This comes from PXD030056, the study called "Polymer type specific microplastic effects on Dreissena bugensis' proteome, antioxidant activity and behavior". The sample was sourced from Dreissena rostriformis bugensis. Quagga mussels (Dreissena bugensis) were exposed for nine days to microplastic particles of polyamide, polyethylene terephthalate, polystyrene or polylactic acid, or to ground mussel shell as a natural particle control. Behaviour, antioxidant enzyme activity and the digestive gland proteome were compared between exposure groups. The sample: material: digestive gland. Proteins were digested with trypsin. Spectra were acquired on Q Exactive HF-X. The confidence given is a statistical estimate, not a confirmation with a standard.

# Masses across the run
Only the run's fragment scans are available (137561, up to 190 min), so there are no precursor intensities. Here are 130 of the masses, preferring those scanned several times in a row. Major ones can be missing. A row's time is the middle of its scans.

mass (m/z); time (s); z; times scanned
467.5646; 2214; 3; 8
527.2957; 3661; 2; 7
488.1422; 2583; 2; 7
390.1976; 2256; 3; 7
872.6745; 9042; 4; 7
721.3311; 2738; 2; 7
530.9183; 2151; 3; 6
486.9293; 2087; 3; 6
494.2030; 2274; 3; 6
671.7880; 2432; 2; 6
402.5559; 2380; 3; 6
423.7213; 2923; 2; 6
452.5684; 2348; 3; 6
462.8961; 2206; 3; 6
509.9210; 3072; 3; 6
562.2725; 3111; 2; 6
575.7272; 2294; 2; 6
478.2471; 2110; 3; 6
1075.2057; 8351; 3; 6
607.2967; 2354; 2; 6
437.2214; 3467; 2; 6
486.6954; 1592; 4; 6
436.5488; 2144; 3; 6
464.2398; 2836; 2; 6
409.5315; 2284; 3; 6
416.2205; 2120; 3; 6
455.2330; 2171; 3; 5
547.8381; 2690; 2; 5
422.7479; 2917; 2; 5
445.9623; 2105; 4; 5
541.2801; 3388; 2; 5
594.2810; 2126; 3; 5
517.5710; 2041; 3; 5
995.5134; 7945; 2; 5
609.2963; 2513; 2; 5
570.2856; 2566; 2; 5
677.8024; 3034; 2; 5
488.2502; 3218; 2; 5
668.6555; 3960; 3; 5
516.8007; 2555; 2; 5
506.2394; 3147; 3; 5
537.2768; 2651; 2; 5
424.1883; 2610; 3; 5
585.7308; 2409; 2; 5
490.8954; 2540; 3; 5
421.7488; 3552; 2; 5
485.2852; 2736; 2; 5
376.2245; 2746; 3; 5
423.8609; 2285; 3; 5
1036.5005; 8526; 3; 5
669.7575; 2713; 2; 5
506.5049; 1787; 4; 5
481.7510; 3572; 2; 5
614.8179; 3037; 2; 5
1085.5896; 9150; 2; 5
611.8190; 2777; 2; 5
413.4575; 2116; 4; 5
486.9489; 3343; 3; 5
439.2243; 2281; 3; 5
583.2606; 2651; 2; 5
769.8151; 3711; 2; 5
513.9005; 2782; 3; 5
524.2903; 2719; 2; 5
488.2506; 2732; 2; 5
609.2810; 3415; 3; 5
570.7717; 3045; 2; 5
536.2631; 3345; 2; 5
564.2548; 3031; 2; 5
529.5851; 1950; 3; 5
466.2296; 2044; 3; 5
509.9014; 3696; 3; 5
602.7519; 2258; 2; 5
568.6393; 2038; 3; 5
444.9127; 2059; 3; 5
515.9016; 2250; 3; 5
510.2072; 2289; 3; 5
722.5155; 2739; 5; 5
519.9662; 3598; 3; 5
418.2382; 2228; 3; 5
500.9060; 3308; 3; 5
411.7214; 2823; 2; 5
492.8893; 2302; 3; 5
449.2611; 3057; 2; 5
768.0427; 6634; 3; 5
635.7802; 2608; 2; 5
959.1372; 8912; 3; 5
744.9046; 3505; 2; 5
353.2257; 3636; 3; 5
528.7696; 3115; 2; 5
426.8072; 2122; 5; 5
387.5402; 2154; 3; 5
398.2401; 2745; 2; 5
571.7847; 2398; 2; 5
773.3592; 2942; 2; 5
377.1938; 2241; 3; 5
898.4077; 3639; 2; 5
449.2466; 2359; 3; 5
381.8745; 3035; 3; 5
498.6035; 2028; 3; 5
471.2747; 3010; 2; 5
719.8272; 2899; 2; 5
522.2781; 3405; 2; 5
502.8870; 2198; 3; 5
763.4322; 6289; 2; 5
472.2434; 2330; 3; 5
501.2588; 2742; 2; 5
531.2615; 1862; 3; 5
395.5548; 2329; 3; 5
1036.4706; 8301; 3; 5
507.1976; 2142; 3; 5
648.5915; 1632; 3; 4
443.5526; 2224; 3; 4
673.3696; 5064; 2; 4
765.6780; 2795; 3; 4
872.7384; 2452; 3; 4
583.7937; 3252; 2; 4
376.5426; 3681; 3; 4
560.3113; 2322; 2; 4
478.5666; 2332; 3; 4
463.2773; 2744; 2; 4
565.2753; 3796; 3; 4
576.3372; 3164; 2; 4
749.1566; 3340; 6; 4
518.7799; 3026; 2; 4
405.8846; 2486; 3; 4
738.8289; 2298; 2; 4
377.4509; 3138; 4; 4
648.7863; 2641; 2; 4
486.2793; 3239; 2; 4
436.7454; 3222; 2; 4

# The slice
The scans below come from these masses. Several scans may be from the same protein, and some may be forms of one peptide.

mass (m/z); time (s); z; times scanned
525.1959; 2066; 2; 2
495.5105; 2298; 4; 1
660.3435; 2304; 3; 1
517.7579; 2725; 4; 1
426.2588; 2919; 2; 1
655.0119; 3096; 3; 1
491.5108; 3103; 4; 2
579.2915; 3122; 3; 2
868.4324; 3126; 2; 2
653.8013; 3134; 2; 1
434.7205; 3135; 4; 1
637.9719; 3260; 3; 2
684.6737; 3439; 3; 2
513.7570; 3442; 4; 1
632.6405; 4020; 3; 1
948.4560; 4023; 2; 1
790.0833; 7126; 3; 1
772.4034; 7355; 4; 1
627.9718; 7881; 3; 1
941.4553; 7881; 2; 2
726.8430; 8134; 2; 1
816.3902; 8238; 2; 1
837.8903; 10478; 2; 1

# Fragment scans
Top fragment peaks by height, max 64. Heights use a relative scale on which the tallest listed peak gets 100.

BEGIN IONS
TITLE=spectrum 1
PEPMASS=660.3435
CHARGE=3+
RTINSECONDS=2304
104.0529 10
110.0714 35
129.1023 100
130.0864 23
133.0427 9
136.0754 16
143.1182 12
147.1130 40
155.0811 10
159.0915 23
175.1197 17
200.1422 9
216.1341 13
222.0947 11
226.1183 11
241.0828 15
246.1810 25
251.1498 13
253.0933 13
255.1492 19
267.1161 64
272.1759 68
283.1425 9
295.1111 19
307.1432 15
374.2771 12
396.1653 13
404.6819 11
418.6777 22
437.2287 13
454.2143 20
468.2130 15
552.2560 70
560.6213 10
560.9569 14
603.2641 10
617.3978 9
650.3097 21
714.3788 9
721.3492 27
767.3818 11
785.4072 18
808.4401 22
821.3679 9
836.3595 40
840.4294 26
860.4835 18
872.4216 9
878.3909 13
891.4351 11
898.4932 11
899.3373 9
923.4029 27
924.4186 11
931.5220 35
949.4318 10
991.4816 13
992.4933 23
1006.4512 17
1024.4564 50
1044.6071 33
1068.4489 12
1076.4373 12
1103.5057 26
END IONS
Putative peptide: WIHDM[Oxidation]HVIANEKDKVK
Confidence in the match: confident
From: Dyp-type peroxidase C-terminal domain-containing protein (DPMN_065845, A0A9D4BSD4, Dreissena polymorpha)
Peak identities: 104.0529 imm(M); 110.0714 imm(H); 129.1023 y1-18; 130.0864 y1-17; 147.1130 y1; 159.0915 imm(W); 246.1810 y2; 272.1759 a2; 374.2771 y3; 418.6777 b6^2; 437.2287 b3; 468.2130 b7^2; 552.2560 b4; 560.6213 y14^3; 560.9569 y14^3+i; 617.3978 y5; 836.3595 b6; 840.4294 y14^2; 860.4835 y7; 931.5220 y8; 1044.6071 y9

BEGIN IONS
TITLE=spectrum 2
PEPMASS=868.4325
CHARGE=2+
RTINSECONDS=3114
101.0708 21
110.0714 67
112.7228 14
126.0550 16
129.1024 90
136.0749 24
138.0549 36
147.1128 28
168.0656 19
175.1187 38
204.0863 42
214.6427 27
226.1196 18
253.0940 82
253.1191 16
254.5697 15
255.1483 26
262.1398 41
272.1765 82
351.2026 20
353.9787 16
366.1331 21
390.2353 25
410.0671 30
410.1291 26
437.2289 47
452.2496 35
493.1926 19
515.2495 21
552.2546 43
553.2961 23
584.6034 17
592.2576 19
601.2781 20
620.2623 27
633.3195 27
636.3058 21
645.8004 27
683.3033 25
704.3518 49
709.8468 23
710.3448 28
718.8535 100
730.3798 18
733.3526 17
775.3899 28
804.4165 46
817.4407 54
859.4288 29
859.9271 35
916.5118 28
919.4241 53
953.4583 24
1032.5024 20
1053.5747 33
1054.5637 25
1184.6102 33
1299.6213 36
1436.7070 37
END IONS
Against scan 1, the neutral mass is about 243.16 Da lighter. The peaks in common include scan 1's b3, b4 and y1. Moved by the same mass, divided by the ion's charge: that scan's y14^2 to 718.8535 (y12^2 here).
Putative peptide: WIHDMHVIANEKDK
Confidence in the match: confident
From: Dyp-type peroxidase C-terminal domain-containing protein (DPMN_065845, A0A9D4BSD4, Dreissena polymorpha)
Peak identities: 110.0714 imm(H); 129.1024 y1-18; 147.1128 y1; 253.0940 HD internal; 262.1398 y2; 272.1765 a2; 390.2353 y3; 437.2289 b3; 552.2546 b4; 633.3195 y5; 683.3033 b5; 704.3518 y6; 709.8468 y12-18^2; 710.3448 y12-17^2; 718.8535 y12^2; 775.3899 y13^2; 817.4407 y7; 859.4288 p-18^2; 859.9271 p-17^2; 916.5118 y8; 919.4241 b7; 1032.5024 b8; 1053.5747 y9; 1184.6102 y10; 1299.6213 y11; 1436.7070 y12

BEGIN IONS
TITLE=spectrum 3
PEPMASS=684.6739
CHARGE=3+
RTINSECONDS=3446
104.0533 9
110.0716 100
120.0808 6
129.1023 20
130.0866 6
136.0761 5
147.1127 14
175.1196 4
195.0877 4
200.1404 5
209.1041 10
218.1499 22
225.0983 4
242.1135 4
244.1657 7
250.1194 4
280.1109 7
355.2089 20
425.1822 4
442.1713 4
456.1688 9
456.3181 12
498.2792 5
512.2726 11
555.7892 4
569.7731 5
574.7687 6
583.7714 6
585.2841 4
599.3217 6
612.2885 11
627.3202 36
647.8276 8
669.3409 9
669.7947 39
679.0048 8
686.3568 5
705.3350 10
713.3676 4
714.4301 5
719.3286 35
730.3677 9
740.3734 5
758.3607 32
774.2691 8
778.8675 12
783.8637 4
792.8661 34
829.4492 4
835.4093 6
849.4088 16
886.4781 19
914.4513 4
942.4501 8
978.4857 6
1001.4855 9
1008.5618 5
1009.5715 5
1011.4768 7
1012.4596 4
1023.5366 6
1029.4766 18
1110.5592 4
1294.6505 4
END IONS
Putative peptide: no reliable match

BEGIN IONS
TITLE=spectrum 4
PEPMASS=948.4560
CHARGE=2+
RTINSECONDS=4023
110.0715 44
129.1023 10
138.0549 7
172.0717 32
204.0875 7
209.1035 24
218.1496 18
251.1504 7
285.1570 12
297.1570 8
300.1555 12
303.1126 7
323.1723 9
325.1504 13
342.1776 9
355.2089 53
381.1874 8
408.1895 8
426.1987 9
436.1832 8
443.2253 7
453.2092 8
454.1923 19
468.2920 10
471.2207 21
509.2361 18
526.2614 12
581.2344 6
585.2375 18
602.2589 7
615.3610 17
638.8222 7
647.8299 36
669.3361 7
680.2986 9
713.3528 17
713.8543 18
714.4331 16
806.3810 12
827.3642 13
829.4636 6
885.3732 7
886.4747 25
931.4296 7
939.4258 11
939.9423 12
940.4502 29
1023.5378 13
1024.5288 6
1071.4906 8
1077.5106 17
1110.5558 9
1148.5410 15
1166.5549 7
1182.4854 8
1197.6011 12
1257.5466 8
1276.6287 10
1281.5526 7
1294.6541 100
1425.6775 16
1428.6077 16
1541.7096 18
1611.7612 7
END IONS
Putative peptide: no reliable match

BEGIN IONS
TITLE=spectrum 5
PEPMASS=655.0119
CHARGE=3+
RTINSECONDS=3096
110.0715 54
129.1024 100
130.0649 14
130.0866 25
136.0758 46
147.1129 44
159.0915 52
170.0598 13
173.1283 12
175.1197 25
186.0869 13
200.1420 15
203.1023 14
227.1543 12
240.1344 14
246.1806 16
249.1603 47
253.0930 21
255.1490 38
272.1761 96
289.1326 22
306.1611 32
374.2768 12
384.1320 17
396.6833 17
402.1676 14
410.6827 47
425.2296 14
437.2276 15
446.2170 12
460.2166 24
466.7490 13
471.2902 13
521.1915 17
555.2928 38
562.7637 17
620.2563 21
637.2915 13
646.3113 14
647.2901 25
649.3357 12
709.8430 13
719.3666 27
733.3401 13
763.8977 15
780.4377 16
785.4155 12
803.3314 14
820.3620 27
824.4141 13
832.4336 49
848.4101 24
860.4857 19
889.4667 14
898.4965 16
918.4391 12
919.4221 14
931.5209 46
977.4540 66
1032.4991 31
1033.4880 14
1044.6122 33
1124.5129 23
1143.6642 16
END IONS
Relative to scan 1, this peptide measures about 15.99 Da lighter. Shared peaks include that scan's b3, y1, y2, y3, y7, y8 and y9. Shifted by that mass, divided by the ion's charge: scan 1's b6 to 820.3620, b6^2 to 410.6827, b7^2 to 460.2166, y14^2 to 832.4336, y14^3 to 555.2928.
Putative peptide: WIHDMHVIANEKDKVK
Confidence in the match: confident
From: Dyp-type peroxidase C-terminal domain-containing protein (DPMN_065845, A0A9D4BSD4, Dreissena polymorpha)
Peak identities: 110.0715 imm(H); 129.1024 y1-18; 130.0866 y1-17; 147.1129 y1; 159.0915 imm(W); 186.0869 AN internal; 246.1806 y2; 253.0930 HD internal; 272.1761 a2; 374.2768 y3; 384.1320 HDM internal; 410.6827 b6^2; 437.2276 b3; 460.2166 b7^2; 471.2902 y4-18; 521.1915 HDMH internal; 555.2928 y14^3; 649.3357 p-17^3; 763.8977 y13^2; 820.3620 b6; 832.4336 y14^2; 860.4857 y7; 919.4221 b7; 931.5209 y8; 1032.4991 b8; 1044.6122 y9; 1143.6642 y10

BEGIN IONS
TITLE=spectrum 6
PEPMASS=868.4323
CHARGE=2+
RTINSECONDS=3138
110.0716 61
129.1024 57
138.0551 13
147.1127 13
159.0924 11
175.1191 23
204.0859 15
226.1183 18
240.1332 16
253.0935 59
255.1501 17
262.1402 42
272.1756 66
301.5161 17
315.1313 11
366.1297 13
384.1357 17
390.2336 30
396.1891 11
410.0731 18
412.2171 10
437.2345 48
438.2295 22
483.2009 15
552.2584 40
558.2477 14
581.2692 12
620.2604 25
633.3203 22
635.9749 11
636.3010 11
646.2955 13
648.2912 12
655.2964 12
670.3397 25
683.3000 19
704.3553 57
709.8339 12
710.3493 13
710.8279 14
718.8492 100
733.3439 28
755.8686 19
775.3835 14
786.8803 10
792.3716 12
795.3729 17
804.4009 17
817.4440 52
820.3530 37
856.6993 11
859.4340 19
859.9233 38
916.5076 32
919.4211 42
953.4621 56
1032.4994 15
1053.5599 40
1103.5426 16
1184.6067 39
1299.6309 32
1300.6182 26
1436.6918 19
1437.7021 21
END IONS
The same precursor as scan 2 and at about the same time. Shared peaks include scan 2's y7, y8, y9, y10, y11, y12, y12^2 and y13^2.
Putative peptide: WIHDMHVIANEKDK
Confidence in the match: confident
From: Dyp-type peroxidase C-terminal domain-containing protein (DPMN_065845, A0A9D4BSD4, Dreissena polymorpha)
Peak identities: 110.0716 imm(H); 129.1024 y1-18; 147.1127 y1; 159.0924 imm(W); 253.0935 HD internal; 262.1402 y2; 272.1756 a2; 315.1313 ANE internal; 384.1357 HDM internal; 390.2336 y3; 437.2345 b3; 483.2009 DMHV internal; 552.2584 b4; 633.3203 y5; 655.2964 a5; 683.3000 b5; 704.3553 y6; 709.8339 y12-18^2; 718.8492 y12^2; 775.3835 y13^2; 795.3729 b13^2; 817.4440 y7; 820.3530 b6; 859.4340 p-18^2; 859.9233 p-17^2; 916.5076 y8; 919.4211 b7; 1032.4994 b8; 1053.5599 y9; 1103.5426 b9; 1184.6067 y10; 1299.6309 y11; 1436.6918 y12; 1437.7021 y12+i

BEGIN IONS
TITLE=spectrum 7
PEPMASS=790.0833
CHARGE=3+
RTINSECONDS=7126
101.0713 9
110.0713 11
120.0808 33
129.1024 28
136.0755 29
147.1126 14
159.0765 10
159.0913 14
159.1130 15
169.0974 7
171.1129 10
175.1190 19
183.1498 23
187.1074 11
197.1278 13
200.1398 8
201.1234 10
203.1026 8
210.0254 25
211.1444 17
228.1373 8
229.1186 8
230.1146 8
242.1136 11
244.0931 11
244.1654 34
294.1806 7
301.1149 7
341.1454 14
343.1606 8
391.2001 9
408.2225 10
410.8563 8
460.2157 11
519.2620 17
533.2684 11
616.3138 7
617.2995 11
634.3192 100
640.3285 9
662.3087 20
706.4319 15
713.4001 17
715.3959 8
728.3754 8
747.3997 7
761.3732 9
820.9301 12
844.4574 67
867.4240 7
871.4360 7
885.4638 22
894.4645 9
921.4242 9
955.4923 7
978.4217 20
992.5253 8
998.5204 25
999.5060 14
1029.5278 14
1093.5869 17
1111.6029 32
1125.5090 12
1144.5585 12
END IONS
Putative peptide: KDPEGLSGTLLLDGQPLPENFK
Confidence in the match: confident
From: ABC transporter domain-containing protein (DPMN_034272, A0A9D4RKS0, Dreissena polymorpha)
Peak identities: 101.0713 imm(Q); 120.0808 imm(F); 129.1024 y1-18; 147.1126 y1; 159.0765 GT internal; 171.1129 GL internal; 183.1498 PL-28 internal; 201.1234 LS internal; 211.1444 PL internal; 229.1186 LD internal; 244.0931 EN internal; 294.1806 y2; 301.1149 DGQ internal; 341.1454 PEN internal; 391.2001 y3-17; 408.2225 y3; 519.2620 y4-18; 616.3138 y5-18; 617.2995 y5-17; 634.3192 y5; 640.3285 b6; 747.3997 y6; 844.4574 y7; 867.4240 b9-18; 955.4923 y8-17; 998.5204 b10; 1029.5278 y9; 1093.5869 b11-18; 1111.6029 b11; 1144.5585 y10

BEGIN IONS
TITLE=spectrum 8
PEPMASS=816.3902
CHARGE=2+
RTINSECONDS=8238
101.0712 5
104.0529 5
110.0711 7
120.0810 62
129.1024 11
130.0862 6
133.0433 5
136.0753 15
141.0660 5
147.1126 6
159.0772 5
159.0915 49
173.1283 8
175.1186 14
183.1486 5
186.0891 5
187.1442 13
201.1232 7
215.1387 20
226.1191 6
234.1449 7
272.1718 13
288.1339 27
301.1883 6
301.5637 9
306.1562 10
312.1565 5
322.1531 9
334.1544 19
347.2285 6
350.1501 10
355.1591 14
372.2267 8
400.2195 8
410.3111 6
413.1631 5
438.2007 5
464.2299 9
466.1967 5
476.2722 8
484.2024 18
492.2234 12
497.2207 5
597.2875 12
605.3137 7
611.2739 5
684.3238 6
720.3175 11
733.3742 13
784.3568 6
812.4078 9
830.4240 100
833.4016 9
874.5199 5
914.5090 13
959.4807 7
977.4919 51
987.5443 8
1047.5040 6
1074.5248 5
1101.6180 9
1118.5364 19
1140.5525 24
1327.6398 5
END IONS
Putative peptide: GTFWYFPGAEELSK
Confidence in the match: confident
From: Dyp-type peroxidase C-terminal domain-containing protein (DPMN_065845, A0A9D4BSD4, Dreissena polymorpha)
Peak identities: 120.0810 imm(F); 129.1024 y1-18; 130.0862 y1-17; 136.0753 imm(Y); 141.0660 b2-18; 147.1126 y1; 159.0772 b2; 159.0915 imm(W); 173.1283 LS-28 internal; 201.1232 LS internal; 226.1191 PGA internal; 234.1449 y2; 288.1339 b3-18; 322.1531 WY-28 internal; 334.1544 FW internal; 347.2285 y3; 350.1501 WY internal; 355.1591 PGAE internal; 464.2299 a4; 476.2722 y4; 484.2024 PGAEE internal; 492.2234 b4; 497.2207 FWY internal; 597.2875 PGAEEL internal; 605.3137 y5; 733.3742 y7; 812.4078 y8-18; 830.4240 y8; 959.4807 y9-18; 977.4919 y9; 1140.5525 y10

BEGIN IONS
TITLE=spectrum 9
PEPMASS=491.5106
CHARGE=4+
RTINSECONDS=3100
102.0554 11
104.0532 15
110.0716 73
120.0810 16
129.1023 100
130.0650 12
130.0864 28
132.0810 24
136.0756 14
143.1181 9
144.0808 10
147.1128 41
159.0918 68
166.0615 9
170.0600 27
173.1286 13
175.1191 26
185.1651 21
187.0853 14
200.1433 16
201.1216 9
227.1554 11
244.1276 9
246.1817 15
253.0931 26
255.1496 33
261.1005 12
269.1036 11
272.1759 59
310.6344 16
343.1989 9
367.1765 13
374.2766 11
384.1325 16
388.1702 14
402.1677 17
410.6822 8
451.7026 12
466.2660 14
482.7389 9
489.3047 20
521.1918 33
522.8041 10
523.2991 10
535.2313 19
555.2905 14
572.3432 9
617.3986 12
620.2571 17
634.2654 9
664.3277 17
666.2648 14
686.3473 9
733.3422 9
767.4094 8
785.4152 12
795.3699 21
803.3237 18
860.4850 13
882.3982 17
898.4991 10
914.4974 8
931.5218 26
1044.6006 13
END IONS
Same neutral mass as scan 5, in a different charge state and at about the same time. Recurring here: that scan's b6^2, y1, y2, y3, y7, y8, y9 and y14^3.
Putative peptide: WIHDMHVIANEKDKVK
Confidence in the match: confident
From: Dyp-type peroxidase C-terminal domain-containing protein (DPMN_065845, A0A9D4BSD4, Dreissena polymorpha)
Peak identities: 102.0554 imm(E); 104.0532 imm(M); 110.0716 imm(H); 129.1023 y1-18; 130.0864 y1-17; 147.1128 y1; 159.0918 imm(W); 246.1817 y2; 272.1759 a2; 343.1989 DKV internal; 374.2766 y3; 384.1325 HDM internal; 410.6822 b6^2; 466.2660 y8^2; 489.3047 y4; 521.1918 HDMH internal; 522.8041 y9^2; 555.2905 y14^3; 572.3432 y10^2; 617.3986 y5; 860.4850 y7; 914.4974 y8-17; 931.5218 y8; 1044.6006 y9

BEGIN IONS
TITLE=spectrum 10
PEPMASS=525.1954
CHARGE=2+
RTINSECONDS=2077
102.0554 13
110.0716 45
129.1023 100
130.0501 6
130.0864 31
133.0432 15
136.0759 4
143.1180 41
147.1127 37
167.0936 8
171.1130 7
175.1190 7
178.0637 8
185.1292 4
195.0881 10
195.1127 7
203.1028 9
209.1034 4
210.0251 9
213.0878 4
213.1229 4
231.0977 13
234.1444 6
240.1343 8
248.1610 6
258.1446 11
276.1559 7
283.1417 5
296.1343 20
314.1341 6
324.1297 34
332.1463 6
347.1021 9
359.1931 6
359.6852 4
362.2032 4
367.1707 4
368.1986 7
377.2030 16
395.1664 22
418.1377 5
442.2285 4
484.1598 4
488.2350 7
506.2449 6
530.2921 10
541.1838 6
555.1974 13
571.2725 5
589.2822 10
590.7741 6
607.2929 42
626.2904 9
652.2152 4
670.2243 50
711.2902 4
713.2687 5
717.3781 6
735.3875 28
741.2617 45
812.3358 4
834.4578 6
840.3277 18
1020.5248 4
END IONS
Putative peptide: none found

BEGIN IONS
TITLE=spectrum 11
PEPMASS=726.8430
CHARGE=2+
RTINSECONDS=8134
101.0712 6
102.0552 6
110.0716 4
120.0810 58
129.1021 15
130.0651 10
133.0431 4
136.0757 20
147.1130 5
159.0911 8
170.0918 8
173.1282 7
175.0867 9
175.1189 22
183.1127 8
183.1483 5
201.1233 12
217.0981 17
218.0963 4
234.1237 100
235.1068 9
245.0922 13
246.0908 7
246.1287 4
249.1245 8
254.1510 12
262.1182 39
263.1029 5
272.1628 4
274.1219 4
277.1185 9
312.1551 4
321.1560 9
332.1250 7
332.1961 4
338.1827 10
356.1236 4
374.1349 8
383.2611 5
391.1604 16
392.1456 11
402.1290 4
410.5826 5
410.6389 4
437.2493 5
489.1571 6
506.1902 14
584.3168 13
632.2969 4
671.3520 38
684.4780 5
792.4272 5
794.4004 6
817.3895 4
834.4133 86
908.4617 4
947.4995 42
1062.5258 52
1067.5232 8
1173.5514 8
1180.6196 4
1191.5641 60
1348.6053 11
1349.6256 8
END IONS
Putative peptide: NFEDIYSFVYR
Confidence in the match: confident
From: Dyp-type peroxidase C-terminal domain-containing protein (DPMN_065845, A0A9D4BSD4, Dreissena polymorpha)
Peak identities: 102.0552 imm(E); 120.0810 imm(F); 136.0757 imm(Y); 175.1189 y1; 217.0981 SF-18 internal; 234.1237 a2; 235.1068 SF internal; 245.0922 b2-17; 249.1245 FE-28 internal; 262.1182 b2; 277.1185 FE internal; 321.1560 y2-17; 338.1827 y2; 374.1349 b3-17; 391.1604 b3; 392.1456 FED internal; 437.2493 y3; 489.1571 b4-17; 506.1902 b4; 584.3168 y4; 671.3520 y5; 817.3895 y6-17; 834.4133 y6; 947.4995 y7; 1062.5258 y8; 1173.5514 y9-18; 1191.5641 y9

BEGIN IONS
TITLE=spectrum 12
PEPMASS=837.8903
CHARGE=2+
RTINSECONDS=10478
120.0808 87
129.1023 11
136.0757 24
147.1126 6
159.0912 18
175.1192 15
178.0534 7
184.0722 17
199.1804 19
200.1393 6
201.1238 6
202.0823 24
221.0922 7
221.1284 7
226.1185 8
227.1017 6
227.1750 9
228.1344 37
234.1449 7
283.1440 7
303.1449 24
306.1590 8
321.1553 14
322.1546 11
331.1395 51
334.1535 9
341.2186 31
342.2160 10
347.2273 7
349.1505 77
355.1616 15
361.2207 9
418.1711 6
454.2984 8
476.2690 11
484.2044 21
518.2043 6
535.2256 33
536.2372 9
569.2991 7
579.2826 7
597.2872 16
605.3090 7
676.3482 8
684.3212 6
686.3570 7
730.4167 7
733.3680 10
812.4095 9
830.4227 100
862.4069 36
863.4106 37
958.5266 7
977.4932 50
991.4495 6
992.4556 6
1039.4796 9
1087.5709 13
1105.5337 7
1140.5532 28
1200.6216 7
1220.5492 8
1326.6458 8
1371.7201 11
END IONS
Against scan 8, the neutral mass is about 43.00 Da heavier. The peaks in common include that scan's y2, y3, y4, y5, y7, y8, y9 and y10. Moved by the same mass: that scan's b2 to 202.0823, b4 to 535.2256.
Putative peptide: [Carbamyl]-GTFWYFPGAEELSK
Confidence in the match: probable
From: Dyp-type peroxidase C-terminal domain-containing protein (DPMN_065845, A0A9D4BSD4, Dreissena polymorpha)
Peak identities: 120.0808 imm(F); 129.1023 y1-18; 136.0757 imm(Y); 147.1126 y1; 159.0912 imm(W); 184.0722 b2-18; 201.1238 LS internal; 202.0823 b2; 226.1185 PGA internal; 234.1449 y2; 306.1590 FW-28 internal; 321.1553 a3; 331.1395 b3-18; 334.1535 FW internal; 347.2273 y3; 349.1505 b3; 355.1616 PGAE internal; 476.2690 y4; 484.2044 PGAEE internal; 535.2256 b4; 597.2872 PGAEEL internal; 605.3090 y5; 676.3482 y6; 733.3680 y7; 812.4095 y8-18; 830.4227 y8; 977.4932 y9; 1140.5532 y10; 1326.6458 y11

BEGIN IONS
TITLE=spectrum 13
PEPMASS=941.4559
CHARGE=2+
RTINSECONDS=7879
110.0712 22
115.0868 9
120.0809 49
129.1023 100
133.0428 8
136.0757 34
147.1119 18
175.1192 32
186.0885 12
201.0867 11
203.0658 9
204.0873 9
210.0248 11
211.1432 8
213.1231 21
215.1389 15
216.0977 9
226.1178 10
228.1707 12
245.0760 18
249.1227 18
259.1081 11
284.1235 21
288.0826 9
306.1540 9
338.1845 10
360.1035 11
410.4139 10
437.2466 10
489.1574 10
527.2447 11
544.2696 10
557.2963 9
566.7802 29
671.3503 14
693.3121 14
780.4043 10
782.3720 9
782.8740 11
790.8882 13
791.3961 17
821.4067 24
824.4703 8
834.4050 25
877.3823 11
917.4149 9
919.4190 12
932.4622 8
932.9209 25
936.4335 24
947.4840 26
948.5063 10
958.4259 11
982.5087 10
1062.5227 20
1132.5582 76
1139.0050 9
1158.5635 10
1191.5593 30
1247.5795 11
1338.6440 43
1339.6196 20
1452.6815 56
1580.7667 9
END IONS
Relative to scan 11, this peptide measures about 429.23 Da heavier. Recurring here: scan 11's y1, y2, y3, y5, y6, y7, y8 and y9.
Putative peptide: DSVKNFEDIYSFVYR
Confidence in the match: confident
From: Dyp-type peroxidase C-terminal domain-containing protein (DPMN_065845, A0A9D4BSD4, Dreissena polymorpha)
Peak identities: 120.0809 imm(F); 136.0757 imm(Y); 175.1192 y1; 203.0658 b2; 284.1235 b3-18; 338.1845 y2; 437.2466 y3; 527.2447 b5-17; 544.2696 b5; 671.3503 y5; 782.3720 y12-17^2; 782.8740 y12-17^2+i; 790.8882 y12^2; 791.3961 y12^2+i; 834.4050 y6; 917.4149 b8-18; 932.4622 p-18^2; 947.4840 y7; 1062.5227 y8; 1191.5593 y9; 1338.6440 y10; 1452.6815 y11; 1580.7667 y12

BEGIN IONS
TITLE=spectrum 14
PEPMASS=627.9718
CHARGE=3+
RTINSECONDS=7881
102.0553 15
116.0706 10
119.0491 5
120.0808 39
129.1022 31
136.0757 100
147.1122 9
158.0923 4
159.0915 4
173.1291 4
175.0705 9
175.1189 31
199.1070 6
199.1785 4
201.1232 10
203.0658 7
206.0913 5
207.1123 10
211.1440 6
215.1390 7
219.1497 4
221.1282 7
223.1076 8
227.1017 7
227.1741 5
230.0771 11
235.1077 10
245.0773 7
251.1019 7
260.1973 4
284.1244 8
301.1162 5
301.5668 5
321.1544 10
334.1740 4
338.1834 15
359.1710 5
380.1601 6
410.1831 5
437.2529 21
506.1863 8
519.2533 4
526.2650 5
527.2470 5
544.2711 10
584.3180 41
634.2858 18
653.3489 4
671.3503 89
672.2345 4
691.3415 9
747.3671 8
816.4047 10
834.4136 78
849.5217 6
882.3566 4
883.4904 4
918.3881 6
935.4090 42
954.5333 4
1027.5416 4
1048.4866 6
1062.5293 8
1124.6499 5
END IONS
Same neutral mass as scan 13, at another charge and at about the same time. Shared peaks include scan 13's b2, b5, y1, y2, y3, y5, y6 and y8.
Putative peptide: DSVKNFEDIYSFVYR
Confidence in the match: confident
From: Dyp-type peroxidase C-terminal domain-containing protein (DPMN_065845, A0A9D4BSD4, Dreissena polymorpha)
Peak identities: 102.0553 imm(E); 120.0808 imm(F); 136.0757 imm(Y); 158.0923 y1-17; 175.0705 a2; 175.1189 y1; 203.0658 b2; 207.1123 SF-28 internal; 223.1076 YS-28 internal; 235.1077 SF internal; 245.0773 ED internal; 251.1019 YS internal; 284.1244 b3-18; 321.1544 y2-17; 334.1740 SFV internal; 338.1834 y2; 437.2529 y3; 506.1863 NFED internal; 519.2533 KNFE internal; 526.2650 b5-18; 527.2470 b5-17; 544.2711 b5; 584.3180 y4; 671.3503 y5; 691.3415 b6; 816.4047 y6-18; 834.4136 y6; 918.3881 b8-17; 935.4090 b8; 1048.4866 b9; 1062.5293 y8

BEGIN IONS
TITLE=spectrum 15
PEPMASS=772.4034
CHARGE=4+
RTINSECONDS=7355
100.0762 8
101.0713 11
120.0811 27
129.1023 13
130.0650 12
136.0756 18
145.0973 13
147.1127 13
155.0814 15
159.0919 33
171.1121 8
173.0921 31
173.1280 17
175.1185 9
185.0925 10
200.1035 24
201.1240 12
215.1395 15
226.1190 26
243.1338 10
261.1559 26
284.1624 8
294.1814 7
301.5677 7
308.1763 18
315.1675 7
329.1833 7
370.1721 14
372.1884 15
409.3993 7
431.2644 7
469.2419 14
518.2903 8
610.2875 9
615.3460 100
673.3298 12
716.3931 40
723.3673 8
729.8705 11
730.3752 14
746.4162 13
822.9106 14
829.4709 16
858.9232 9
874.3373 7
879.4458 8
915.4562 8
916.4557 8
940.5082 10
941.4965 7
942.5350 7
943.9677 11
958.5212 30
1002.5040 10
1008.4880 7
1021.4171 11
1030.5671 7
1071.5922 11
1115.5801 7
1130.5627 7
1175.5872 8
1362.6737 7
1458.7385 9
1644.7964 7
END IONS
Putative peptide: TAQPSVFSQGKDHAVYLWIELTPSANVK
Confidence in the match: probable
From: Dyp-type peroxidase C-terminal domain-containing protein (DPMN_065845, A0A9D4BSD4, Dreissena polymorpha)
Peak identities: 101.0713 imm(Q); 120.0811 imm(F); 129.1023 y1-18; 136.0756 imm(Y); 145.0973 a2; 147.1127 y1; 155.0814 b2-18; 159.0919 imm(W); 171.1121 AV internal; 173.0921 b2; 185.0925 PS internal; 200.1035 AQ internal; 215.1395 LT internal; 226.1190 QP internal; 243.1338 IE internal; 284.1624 PSV internal; 308.1763 y6^2; 370.1721 PSAN internal; 372.1884 SANV internal; 431.2644 y4; 469.2419 PSANV internal; 518.2903 y5; 615.3460 y6; 716.3931 y7; 829.4709 y8; 858.9232 b16^2; 915.4562 b17^2; 940.5082 y9-18; 941.4965 y9-17; 958.5212 y9; 1008.4880 b18^2; 1071.5922 y10

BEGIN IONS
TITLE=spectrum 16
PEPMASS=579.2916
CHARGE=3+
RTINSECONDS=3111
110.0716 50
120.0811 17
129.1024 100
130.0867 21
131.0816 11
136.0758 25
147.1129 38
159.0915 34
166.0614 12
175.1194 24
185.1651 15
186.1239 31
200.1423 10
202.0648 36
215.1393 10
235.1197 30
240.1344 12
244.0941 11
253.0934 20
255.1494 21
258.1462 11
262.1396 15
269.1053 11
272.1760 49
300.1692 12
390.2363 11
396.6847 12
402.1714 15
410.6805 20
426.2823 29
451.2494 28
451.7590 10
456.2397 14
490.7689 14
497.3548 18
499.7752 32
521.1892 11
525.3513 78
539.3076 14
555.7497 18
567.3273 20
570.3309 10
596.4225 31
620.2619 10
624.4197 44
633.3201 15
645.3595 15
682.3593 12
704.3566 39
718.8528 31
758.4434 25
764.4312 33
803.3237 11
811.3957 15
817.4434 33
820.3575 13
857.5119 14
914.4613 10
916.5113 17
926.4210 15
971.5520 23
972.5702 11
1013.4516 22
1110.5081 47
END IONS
The same neutral mass as scan 2, at another charge and at about the same time. Shared peaks include scan 2's y1, y2, y3, y5, y6, y7, y8 and y12^2.
Putative peptide: WIHDMHVIANEKDK
Confidence in the match: confident
From: Dyp-type peroxidase C-terminal domain-containing protein (DPMN_065845, A0A9D4BSD4, Dreissena polymorpha)
Peak identities: 110.0716 imm(H); 129.1024 y1-18; 130.0867 y1-17; 147.1129 y1; 159.0915 imm(W); 262.1396 y2; 272.1760 a2; 300.1692 b2; 390.2363 y3; 410.6805 b6^2; 521.1892 HDMH internal; 633.3201 y5; 704.3566 y6; 718.8528 y12^2; 817.4434 y7; 820.3575 b6; 916.5113 y8
Looks chimeric with: GKNVIEQLGAK, charge 2, m/z 578.84; its peaks: 186.1239 b2; 645.3595 y6; 758.4434 y7; 857.5119 y8; 971.5520 y9

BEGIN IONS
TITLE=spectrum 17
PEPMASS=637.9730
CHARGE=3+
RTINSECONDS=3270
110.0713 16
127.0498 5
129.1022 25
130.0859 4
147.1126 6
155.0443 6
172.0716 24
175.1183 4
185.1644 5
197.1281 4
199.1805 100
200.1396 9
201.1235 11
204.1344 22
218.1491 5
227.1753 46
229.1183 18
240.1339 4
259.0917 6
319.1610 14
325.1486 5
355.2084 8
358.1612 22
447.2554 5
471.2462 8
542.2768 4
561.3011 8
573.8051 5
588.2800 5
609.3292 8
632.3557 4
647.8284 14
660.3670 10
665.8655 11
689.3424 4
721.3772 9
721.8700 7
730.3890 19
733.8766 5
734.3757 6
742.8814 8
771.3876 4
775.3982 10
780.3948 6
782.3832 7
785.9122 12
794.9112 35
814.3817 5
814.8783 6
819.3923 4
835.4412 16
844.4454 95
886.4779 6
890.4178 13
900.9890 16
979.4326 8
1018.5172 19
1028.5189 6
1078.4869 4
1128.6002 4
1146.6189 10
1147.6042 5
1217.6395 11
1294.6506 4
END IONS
Putative peptide: none found

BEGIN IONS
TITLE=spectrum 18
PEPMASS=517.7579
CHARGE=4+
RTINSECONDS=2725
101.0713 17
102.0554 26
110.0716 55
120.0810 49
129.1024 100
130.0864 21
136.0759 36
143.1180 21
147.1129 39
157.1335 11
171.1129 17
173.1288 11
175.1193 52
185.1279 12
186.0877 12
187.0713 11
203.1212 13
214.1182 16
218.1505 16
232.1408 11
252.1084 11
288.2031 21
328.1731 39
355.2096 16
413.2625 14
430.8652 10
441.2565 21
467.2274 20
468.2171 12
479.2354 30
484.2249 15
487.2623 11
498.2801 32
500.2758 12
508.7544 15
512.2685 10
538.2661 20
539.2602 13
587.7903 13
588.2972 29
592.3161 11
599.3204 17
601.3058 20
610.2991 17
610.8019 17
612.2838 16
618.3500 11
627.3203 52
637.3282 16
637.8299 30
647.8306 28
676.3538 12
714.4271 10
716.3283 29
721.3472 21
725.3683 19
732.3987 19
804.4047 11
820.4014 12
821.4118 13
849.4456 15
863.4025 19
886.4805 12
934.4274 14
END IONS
Putative peptide: none found

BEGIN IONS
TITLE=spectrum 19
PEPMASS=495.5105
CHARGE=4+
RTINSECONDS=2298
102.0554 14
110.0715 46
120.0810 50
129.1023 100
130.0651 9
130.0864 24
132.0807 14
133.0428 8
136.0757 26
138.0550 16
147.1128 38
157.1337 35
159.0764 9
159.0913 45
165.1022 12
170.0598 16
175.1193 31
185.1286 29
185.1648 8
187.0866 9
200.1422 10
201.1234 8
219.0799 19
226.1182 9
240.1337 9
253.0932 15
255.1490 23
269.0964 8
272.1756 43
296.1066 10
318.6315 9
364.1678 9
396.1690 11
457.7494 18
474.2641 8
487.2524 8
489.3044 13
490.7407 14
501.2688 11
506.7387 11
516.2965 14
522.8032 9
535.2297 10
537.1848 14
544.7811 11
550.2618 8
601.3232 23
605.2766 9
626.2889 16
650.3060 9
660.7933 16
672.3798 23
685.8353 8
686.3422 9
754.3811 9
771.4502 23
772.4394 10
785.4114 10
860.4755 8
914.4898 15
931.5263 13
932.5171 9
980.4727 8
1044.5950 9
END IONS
Same neutral mass as scan 1, at another charge and at about the same time. Shared peaks include that scan's y1, y7, y8 and y9.
Putative peptide: WIHDM[Oxidation]HVIANEKDKVK
Confidence in the match: probable
From: Dyp-type peroxidase C-terminal domain-containing protein (DPMN_065845, A0A9D4BSD4, Dreissena polymorpha)
Peak identities: 102.0554 imm(E); 110.0715 imm(H); 129.1023 y1-18; 130.0864 y1-17; 147.1128 y1; 159.0913 imm(W); 272.1756 a2; 457.7494 y8-17^2; 489.3044 y4; 501.2688 EKDK internal; 522.8032 y9^2; 537.1848 HDM[Oxidation]H internal; 860.4755 y7; 914.4898 y8-17; 931.5263 y8; 1044.5950 y9

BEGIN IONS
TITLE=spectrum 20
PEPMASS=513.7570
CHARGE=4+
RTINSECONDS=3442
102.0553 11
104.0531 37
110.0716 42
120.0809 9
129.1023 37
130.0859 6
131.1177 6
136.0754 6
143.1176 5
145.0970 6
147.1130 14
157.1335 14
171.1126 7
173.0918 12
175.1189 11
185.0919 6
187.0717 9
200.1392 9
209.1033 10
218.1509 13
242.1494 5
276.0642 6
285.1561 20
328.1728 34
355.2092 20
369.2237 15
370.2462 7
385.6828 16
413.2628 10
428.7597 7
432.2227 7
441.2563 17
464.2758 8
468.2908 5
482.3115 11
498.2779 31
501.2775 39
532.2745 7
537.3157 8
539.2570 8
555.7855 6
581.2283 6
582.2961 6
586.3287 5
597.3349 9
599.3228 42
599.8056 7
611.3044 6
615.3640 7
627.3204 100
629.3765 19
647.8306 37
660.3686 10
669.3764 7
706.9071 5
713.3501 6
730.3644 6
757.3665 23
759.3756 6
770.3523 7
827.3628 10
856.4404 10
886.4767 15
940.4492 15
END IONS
Putative peptide: no confident match

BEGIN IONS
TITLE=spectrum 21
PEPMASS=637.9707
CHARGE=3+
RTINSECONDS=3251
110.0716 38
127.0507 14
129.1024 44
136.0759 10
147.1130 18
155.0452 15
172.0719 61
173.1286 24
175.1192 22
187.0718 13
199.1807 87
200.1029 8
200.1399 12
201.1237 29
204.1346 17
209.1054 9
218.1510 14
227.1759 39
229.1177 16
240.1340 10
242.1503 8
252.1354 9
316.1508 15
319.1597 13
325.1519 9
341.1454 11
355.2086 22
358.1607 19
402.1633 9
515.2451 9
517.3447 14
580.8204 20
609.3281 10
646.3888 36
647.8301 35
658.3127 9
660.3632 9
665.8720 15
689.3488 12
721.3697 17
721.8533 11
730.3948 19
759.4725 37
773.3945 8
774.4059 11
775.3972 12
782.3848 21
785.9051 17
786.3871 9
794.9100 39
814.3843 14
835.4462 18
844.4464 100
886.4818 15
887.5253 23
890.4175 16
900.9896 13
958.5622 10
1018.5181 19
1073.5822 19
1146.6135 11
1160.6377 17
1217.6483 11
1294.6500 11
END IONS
Putative peptide: no peptide assigned

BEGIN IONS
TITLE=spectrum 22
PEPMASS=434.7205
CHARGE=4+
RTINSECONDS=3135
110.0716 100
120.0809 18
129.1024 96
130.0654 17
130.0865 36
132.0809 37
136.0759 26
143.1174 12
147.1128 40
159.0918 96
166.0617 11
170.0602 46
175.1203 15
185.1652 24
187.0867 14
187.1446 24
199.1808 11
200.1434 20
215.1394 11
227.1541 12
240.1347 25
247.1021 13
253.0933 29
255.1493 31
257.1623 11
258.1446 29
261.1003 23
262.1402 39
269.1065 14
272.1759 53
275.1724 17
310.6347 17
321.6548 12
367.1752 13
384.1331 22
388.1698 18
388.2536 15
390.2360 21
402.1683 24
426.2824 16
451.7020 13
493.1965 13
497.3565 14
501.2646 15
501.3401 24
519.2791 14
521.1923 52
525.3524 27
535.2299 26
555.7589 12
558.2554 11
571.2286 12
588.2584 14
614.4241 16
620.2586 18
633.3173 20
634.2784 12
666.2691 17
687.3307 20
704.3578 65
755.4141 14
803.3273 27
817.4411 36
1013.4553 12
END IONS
Same neutral mass as scan 16, at another charge and at about the same time. Shared peaks include that scan's y1, y2, y3, y5, y6 and y7.
Putative peptide: WIHDMHVIANEKDK
Confidence in the match: confident
From: Dyp-type peroxidase C-terminal domain-containing protein (DPMN_065845, A0A9D4BSD4, Dreissena polymorpha)
Peak identities: 110.0716 imm(H); 129.1024 y1-18; 130.0865 y1-17; 147.1128 y1; 159.0918 imm(W); 262.1402 y2; 272.1759 a2; 384.1331 HDM internal; 390.2360 y3; 501.2646 y4-18; 519.2791 y4; 521.1923 HDMH internal; 633.3173 y5; 687.3307 y6-17; 704.3578 y6; 817.4411 y7

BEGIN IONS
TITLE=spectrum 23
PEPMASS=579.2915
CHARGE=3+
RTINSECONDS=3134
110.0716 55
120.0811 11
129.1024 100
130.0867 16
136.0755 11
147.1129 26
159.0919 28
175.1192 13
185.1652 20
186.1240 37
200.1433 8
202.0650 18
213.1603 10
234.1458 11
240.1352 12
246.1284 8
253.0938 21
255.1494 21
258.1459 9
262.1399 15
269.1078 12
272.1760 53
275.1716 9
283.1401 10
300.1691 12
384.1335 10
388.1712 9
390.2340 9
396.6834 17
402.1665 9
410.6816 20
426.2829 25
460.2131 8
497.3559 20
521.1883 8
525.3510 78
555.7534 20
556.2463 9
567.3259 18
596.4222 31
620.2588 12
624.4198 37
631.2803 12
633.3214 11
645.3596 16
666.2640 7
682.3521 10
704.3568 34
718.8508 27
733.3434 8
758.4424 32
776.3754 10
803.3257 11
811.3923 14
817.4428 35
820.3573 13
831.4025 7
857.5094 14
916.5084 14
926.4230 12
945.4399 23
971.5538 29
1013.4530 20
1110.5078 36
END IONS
The same neutral mass as scan 22, in a different charge state and at about the same time. The peaks in common include that scan's y1, y2, y3, y5, y6 and y7.
Putative peptide: WIHDMHVIANEKDK
Confidence in the match: confident
From: Dyp-type peroxidase C-terminal domain-containing protein (DPMN_065845, A0A9D4BSD4, Dreissena polymorpha)
Peak identities: 110.0716 imm(H); 129.1024 y1-18; 130.0867 y1-17; 147.1129 y1; 159.0919 imm(W); 262.1399 y2; 272.1760 a2; 300.1691 b2; 384.1335 HDM internal; 390.2340 y3; 410.6816 b6^2; 460.2131 b7^2; 521.1883 HDMH internal; 633.3214 y5; 704.3568 y6; 718.8508 y12^2; 817.4428 y7; 820.3573 b6; 916.5084 y8
Looks chimeric with: GKNVIEQLGAK, charge 2, m/z 578.84; its peaks: 186.1240 b2; 275.1716 y3; 645.3596 y6; 758.4424 y7; 857.5094 y8; 971.5538 y9

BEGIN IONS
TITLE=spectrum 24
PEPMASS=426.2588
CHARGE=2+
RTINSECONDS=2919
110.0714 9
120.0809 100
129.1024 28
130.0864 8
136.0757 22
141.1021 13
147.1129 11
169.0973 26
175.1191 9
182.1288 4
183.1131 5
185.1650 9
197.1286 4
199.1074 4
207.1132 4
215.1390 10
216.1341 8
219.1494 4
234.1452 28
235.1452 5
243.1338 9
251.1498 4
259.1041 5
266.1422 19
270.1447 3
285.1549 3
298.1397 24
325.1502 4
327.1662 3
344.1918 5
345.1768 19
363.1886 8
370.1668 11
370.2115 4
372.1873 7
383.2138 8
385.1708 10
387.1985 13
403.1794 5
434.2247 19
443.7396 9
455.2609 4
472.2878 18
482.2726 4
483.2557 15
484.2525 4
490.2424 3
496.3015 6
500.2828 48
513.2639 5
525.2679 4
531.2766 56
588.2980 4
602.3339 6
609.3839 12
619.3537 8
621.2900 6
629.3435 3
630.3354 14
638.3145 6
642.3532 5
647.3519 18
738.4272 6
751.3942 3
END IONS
Putative peptide: LELLHAR
Confidence in the match: probable
From: Mitogen-activated protein kinase kinase kinase kinase (DPMN_089183, A0A9D4KVX4, Dreissena polymorpha)
Peak identities: 110.0714 imm(H); 175.1191 y1; 215.1390 a2; 243.1338 b2; 383.2138 y3; 496.3015 y4; 609.3839 y5; 738.4272 y6

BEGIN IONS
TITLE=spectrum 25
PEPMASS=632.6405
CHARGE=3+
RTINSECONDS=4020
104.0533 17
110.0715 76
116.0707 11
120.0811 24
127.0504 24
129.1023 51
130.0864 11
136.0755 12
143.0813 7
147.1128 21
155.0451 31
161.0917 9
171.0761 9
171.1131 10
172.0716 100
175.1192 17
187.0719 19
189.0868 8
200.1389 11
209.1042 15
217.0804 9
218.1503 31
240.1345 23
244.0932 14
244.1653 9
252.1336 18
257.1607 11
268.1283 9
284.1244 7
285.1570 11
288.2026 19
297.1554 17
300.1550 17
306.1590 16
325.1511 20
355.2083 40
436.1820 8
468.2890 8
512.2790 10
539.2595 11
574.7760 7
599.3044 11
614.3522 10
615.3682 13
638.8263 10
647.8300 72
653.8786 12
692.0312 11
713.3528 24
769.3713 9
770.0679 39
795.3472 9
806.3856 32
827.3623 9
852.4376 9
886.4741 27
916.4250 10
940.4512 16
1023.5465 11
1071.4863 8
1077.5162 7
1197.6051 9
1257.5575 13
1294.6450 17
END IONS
Putative peptide: unknown

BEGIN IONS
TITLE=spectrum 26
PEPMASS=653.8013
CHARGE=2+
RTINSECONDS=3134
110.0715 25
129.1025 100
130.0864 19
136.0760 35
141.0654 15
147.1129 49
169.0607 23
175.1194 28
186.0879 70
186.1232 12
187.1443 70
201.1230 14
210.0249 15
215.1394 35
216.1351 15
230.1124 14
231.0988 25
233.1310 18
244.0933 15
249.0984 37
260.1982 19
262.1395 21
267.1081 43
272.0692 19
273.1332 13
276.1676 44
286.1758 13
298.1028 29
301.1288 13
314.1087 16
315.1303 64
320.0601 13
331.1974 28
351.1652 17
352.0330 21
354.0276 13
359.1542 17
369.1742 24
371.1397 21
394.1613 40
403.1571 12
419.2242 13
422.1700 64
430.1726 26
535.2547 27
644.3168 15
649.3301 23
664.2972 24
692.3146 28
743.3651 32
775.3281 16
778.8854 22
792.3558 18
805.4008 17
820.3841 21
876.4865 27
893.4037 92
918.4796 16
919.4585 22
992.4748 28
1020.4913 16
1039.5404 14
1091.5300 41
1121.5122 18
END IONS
Putative peptide: ANEVTQEIC[Carbamidomethyl]DK
Confidence in the match: confident
From: Mitogen-activated protein kinase kinase kinase kinase (DPMN_089183, A0A9D4KVX4, Dreissena polymorpha)
Peak identities: 129.1025 y1-18; 130.0864 y1-17; 147.1129 y1; 169.0607 b2-17; 186.0879 b2; 262.1395 y2; 298.1028 b3-17; 315.1303 b3; 359.1542 TQE internal; 422.1700 y3; 535.2547 y4; 664.2972 y5; 775.3281 y6-17; 792.3558 y6; 893.4037 y7; 992.4748 y8; 1121.5122 y9

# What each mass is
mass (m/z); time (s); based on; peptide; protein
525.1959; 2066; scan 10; not assigned; -
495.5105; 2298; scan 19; WIHDM[Oxidation]HVIANEKDKVK; Dyp-type peroxidase C-terminal domain-containing protein (A0A9D4BSD4)
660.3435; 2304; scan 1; WIHDM[Oxidation]HVIANEKDKVK; Dyp-type peroxidase C-terminal domain-containing protein (A0A9D4BSD4)
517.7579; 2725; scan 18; not assigned; -
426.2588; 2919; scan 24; LELLHAR; Mitogen-activated protein kinase kinase kinase kinase (A0A9D4KVX4)
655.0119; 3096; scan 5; WIHDMHVIANEKDKVK; Dyp-type peroxidase C-terminal domain-containing protein (A0A9D4BSD4)
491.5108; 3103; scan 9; WIHDMHVIANEKDKVK; Dyp-type peroxidase C-terminal domain-containing protein (A0A9D4BSD4)
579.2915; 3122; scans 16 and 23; WIHDMHVIANEKDK; Dyp-type peroxidase C-terminal domain-containing protein (A0A9D4BSD4)
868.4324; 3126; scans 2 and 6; WIHDMHVIANEKDK; Dyp-type peroxidase C-terminal domain-containing protein (A0A9D4BSD4)
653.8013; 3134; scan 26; ANEVTQEIC[Carbamidomethyl]DK; Mitogen-activated protein kinase kinase kinase kinase (A0A9D4KVX4)
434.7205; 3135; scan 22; WIHDMHVIANEKDK; Dyp-type peroxidase C-terminal domain-containing protein (A0A9D4BSD4)
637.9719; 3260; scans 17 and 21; not assigned; -
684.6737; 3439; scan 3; not assigned; -
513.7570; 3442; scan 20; not assigned; -
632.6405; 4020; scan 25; not assigned; -
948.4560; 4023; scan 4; not assigned; -
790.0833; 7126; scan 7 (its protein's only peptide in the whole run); KDPEGLSGTLLLDGQPLPENFK; ABC transporter domain-containing protein (A0A9D4RKS0) (rests on one peptide)
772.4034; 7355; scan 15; TAQPSVFSQGKDHAVYLWIELTPSANVK; Dyp-type peroxidase C-terminal domain-containing protein (A0A9D4BSD4)
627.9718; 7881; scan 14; DSVKNFEDIYSFVYR; Dyp-type peroxidase C-terminal domain-containing protein (A0A9D4BSD4)
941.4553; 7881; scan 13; DSVKNFEDIYSFVYR; Dyp-type peroxidase C-terminal domain-containing protein (A0A9D4BSD4)
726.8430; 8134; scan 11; NFEDIYSFVYR; Dyp-type peroxidase C-terminal domain-containing protein (A0A9D4BSD4)
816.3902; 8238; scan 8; GTFWYFPGAEELSK; Dyp-type peroxidase C-terminal domain-containing protein (A0A9D4BSD4)
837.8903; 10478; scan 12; [Carbamyl]-GTFWYFPGAEELSK; Dyp-type peroxidase C-terminal domain-containing protein (A0A9D4BSD4)

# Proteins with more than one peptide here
- Scans 1, 2, 5, 6, 8, 9, 11, 12, 13, 14, 15, 16, 19, 22 and 23: 6 peptides of Dyp-type peroxidase C-terminal domain-containing protein (DPMN_065845, A0A9D4BSD4, Dreissena polymorpha). These scans cover residues 81-108, 203-217, 257-272 and 369-382 of its 384 residues.
- Scans 24 and 26: 2 peptides of Mitogen-activated protein kinase kinase kinase kinase (DPMN_089183, A0A9D4KVX4, Dreissena polymorpha). These scans cover residues 574-580 and 822-832 of its 871 residues.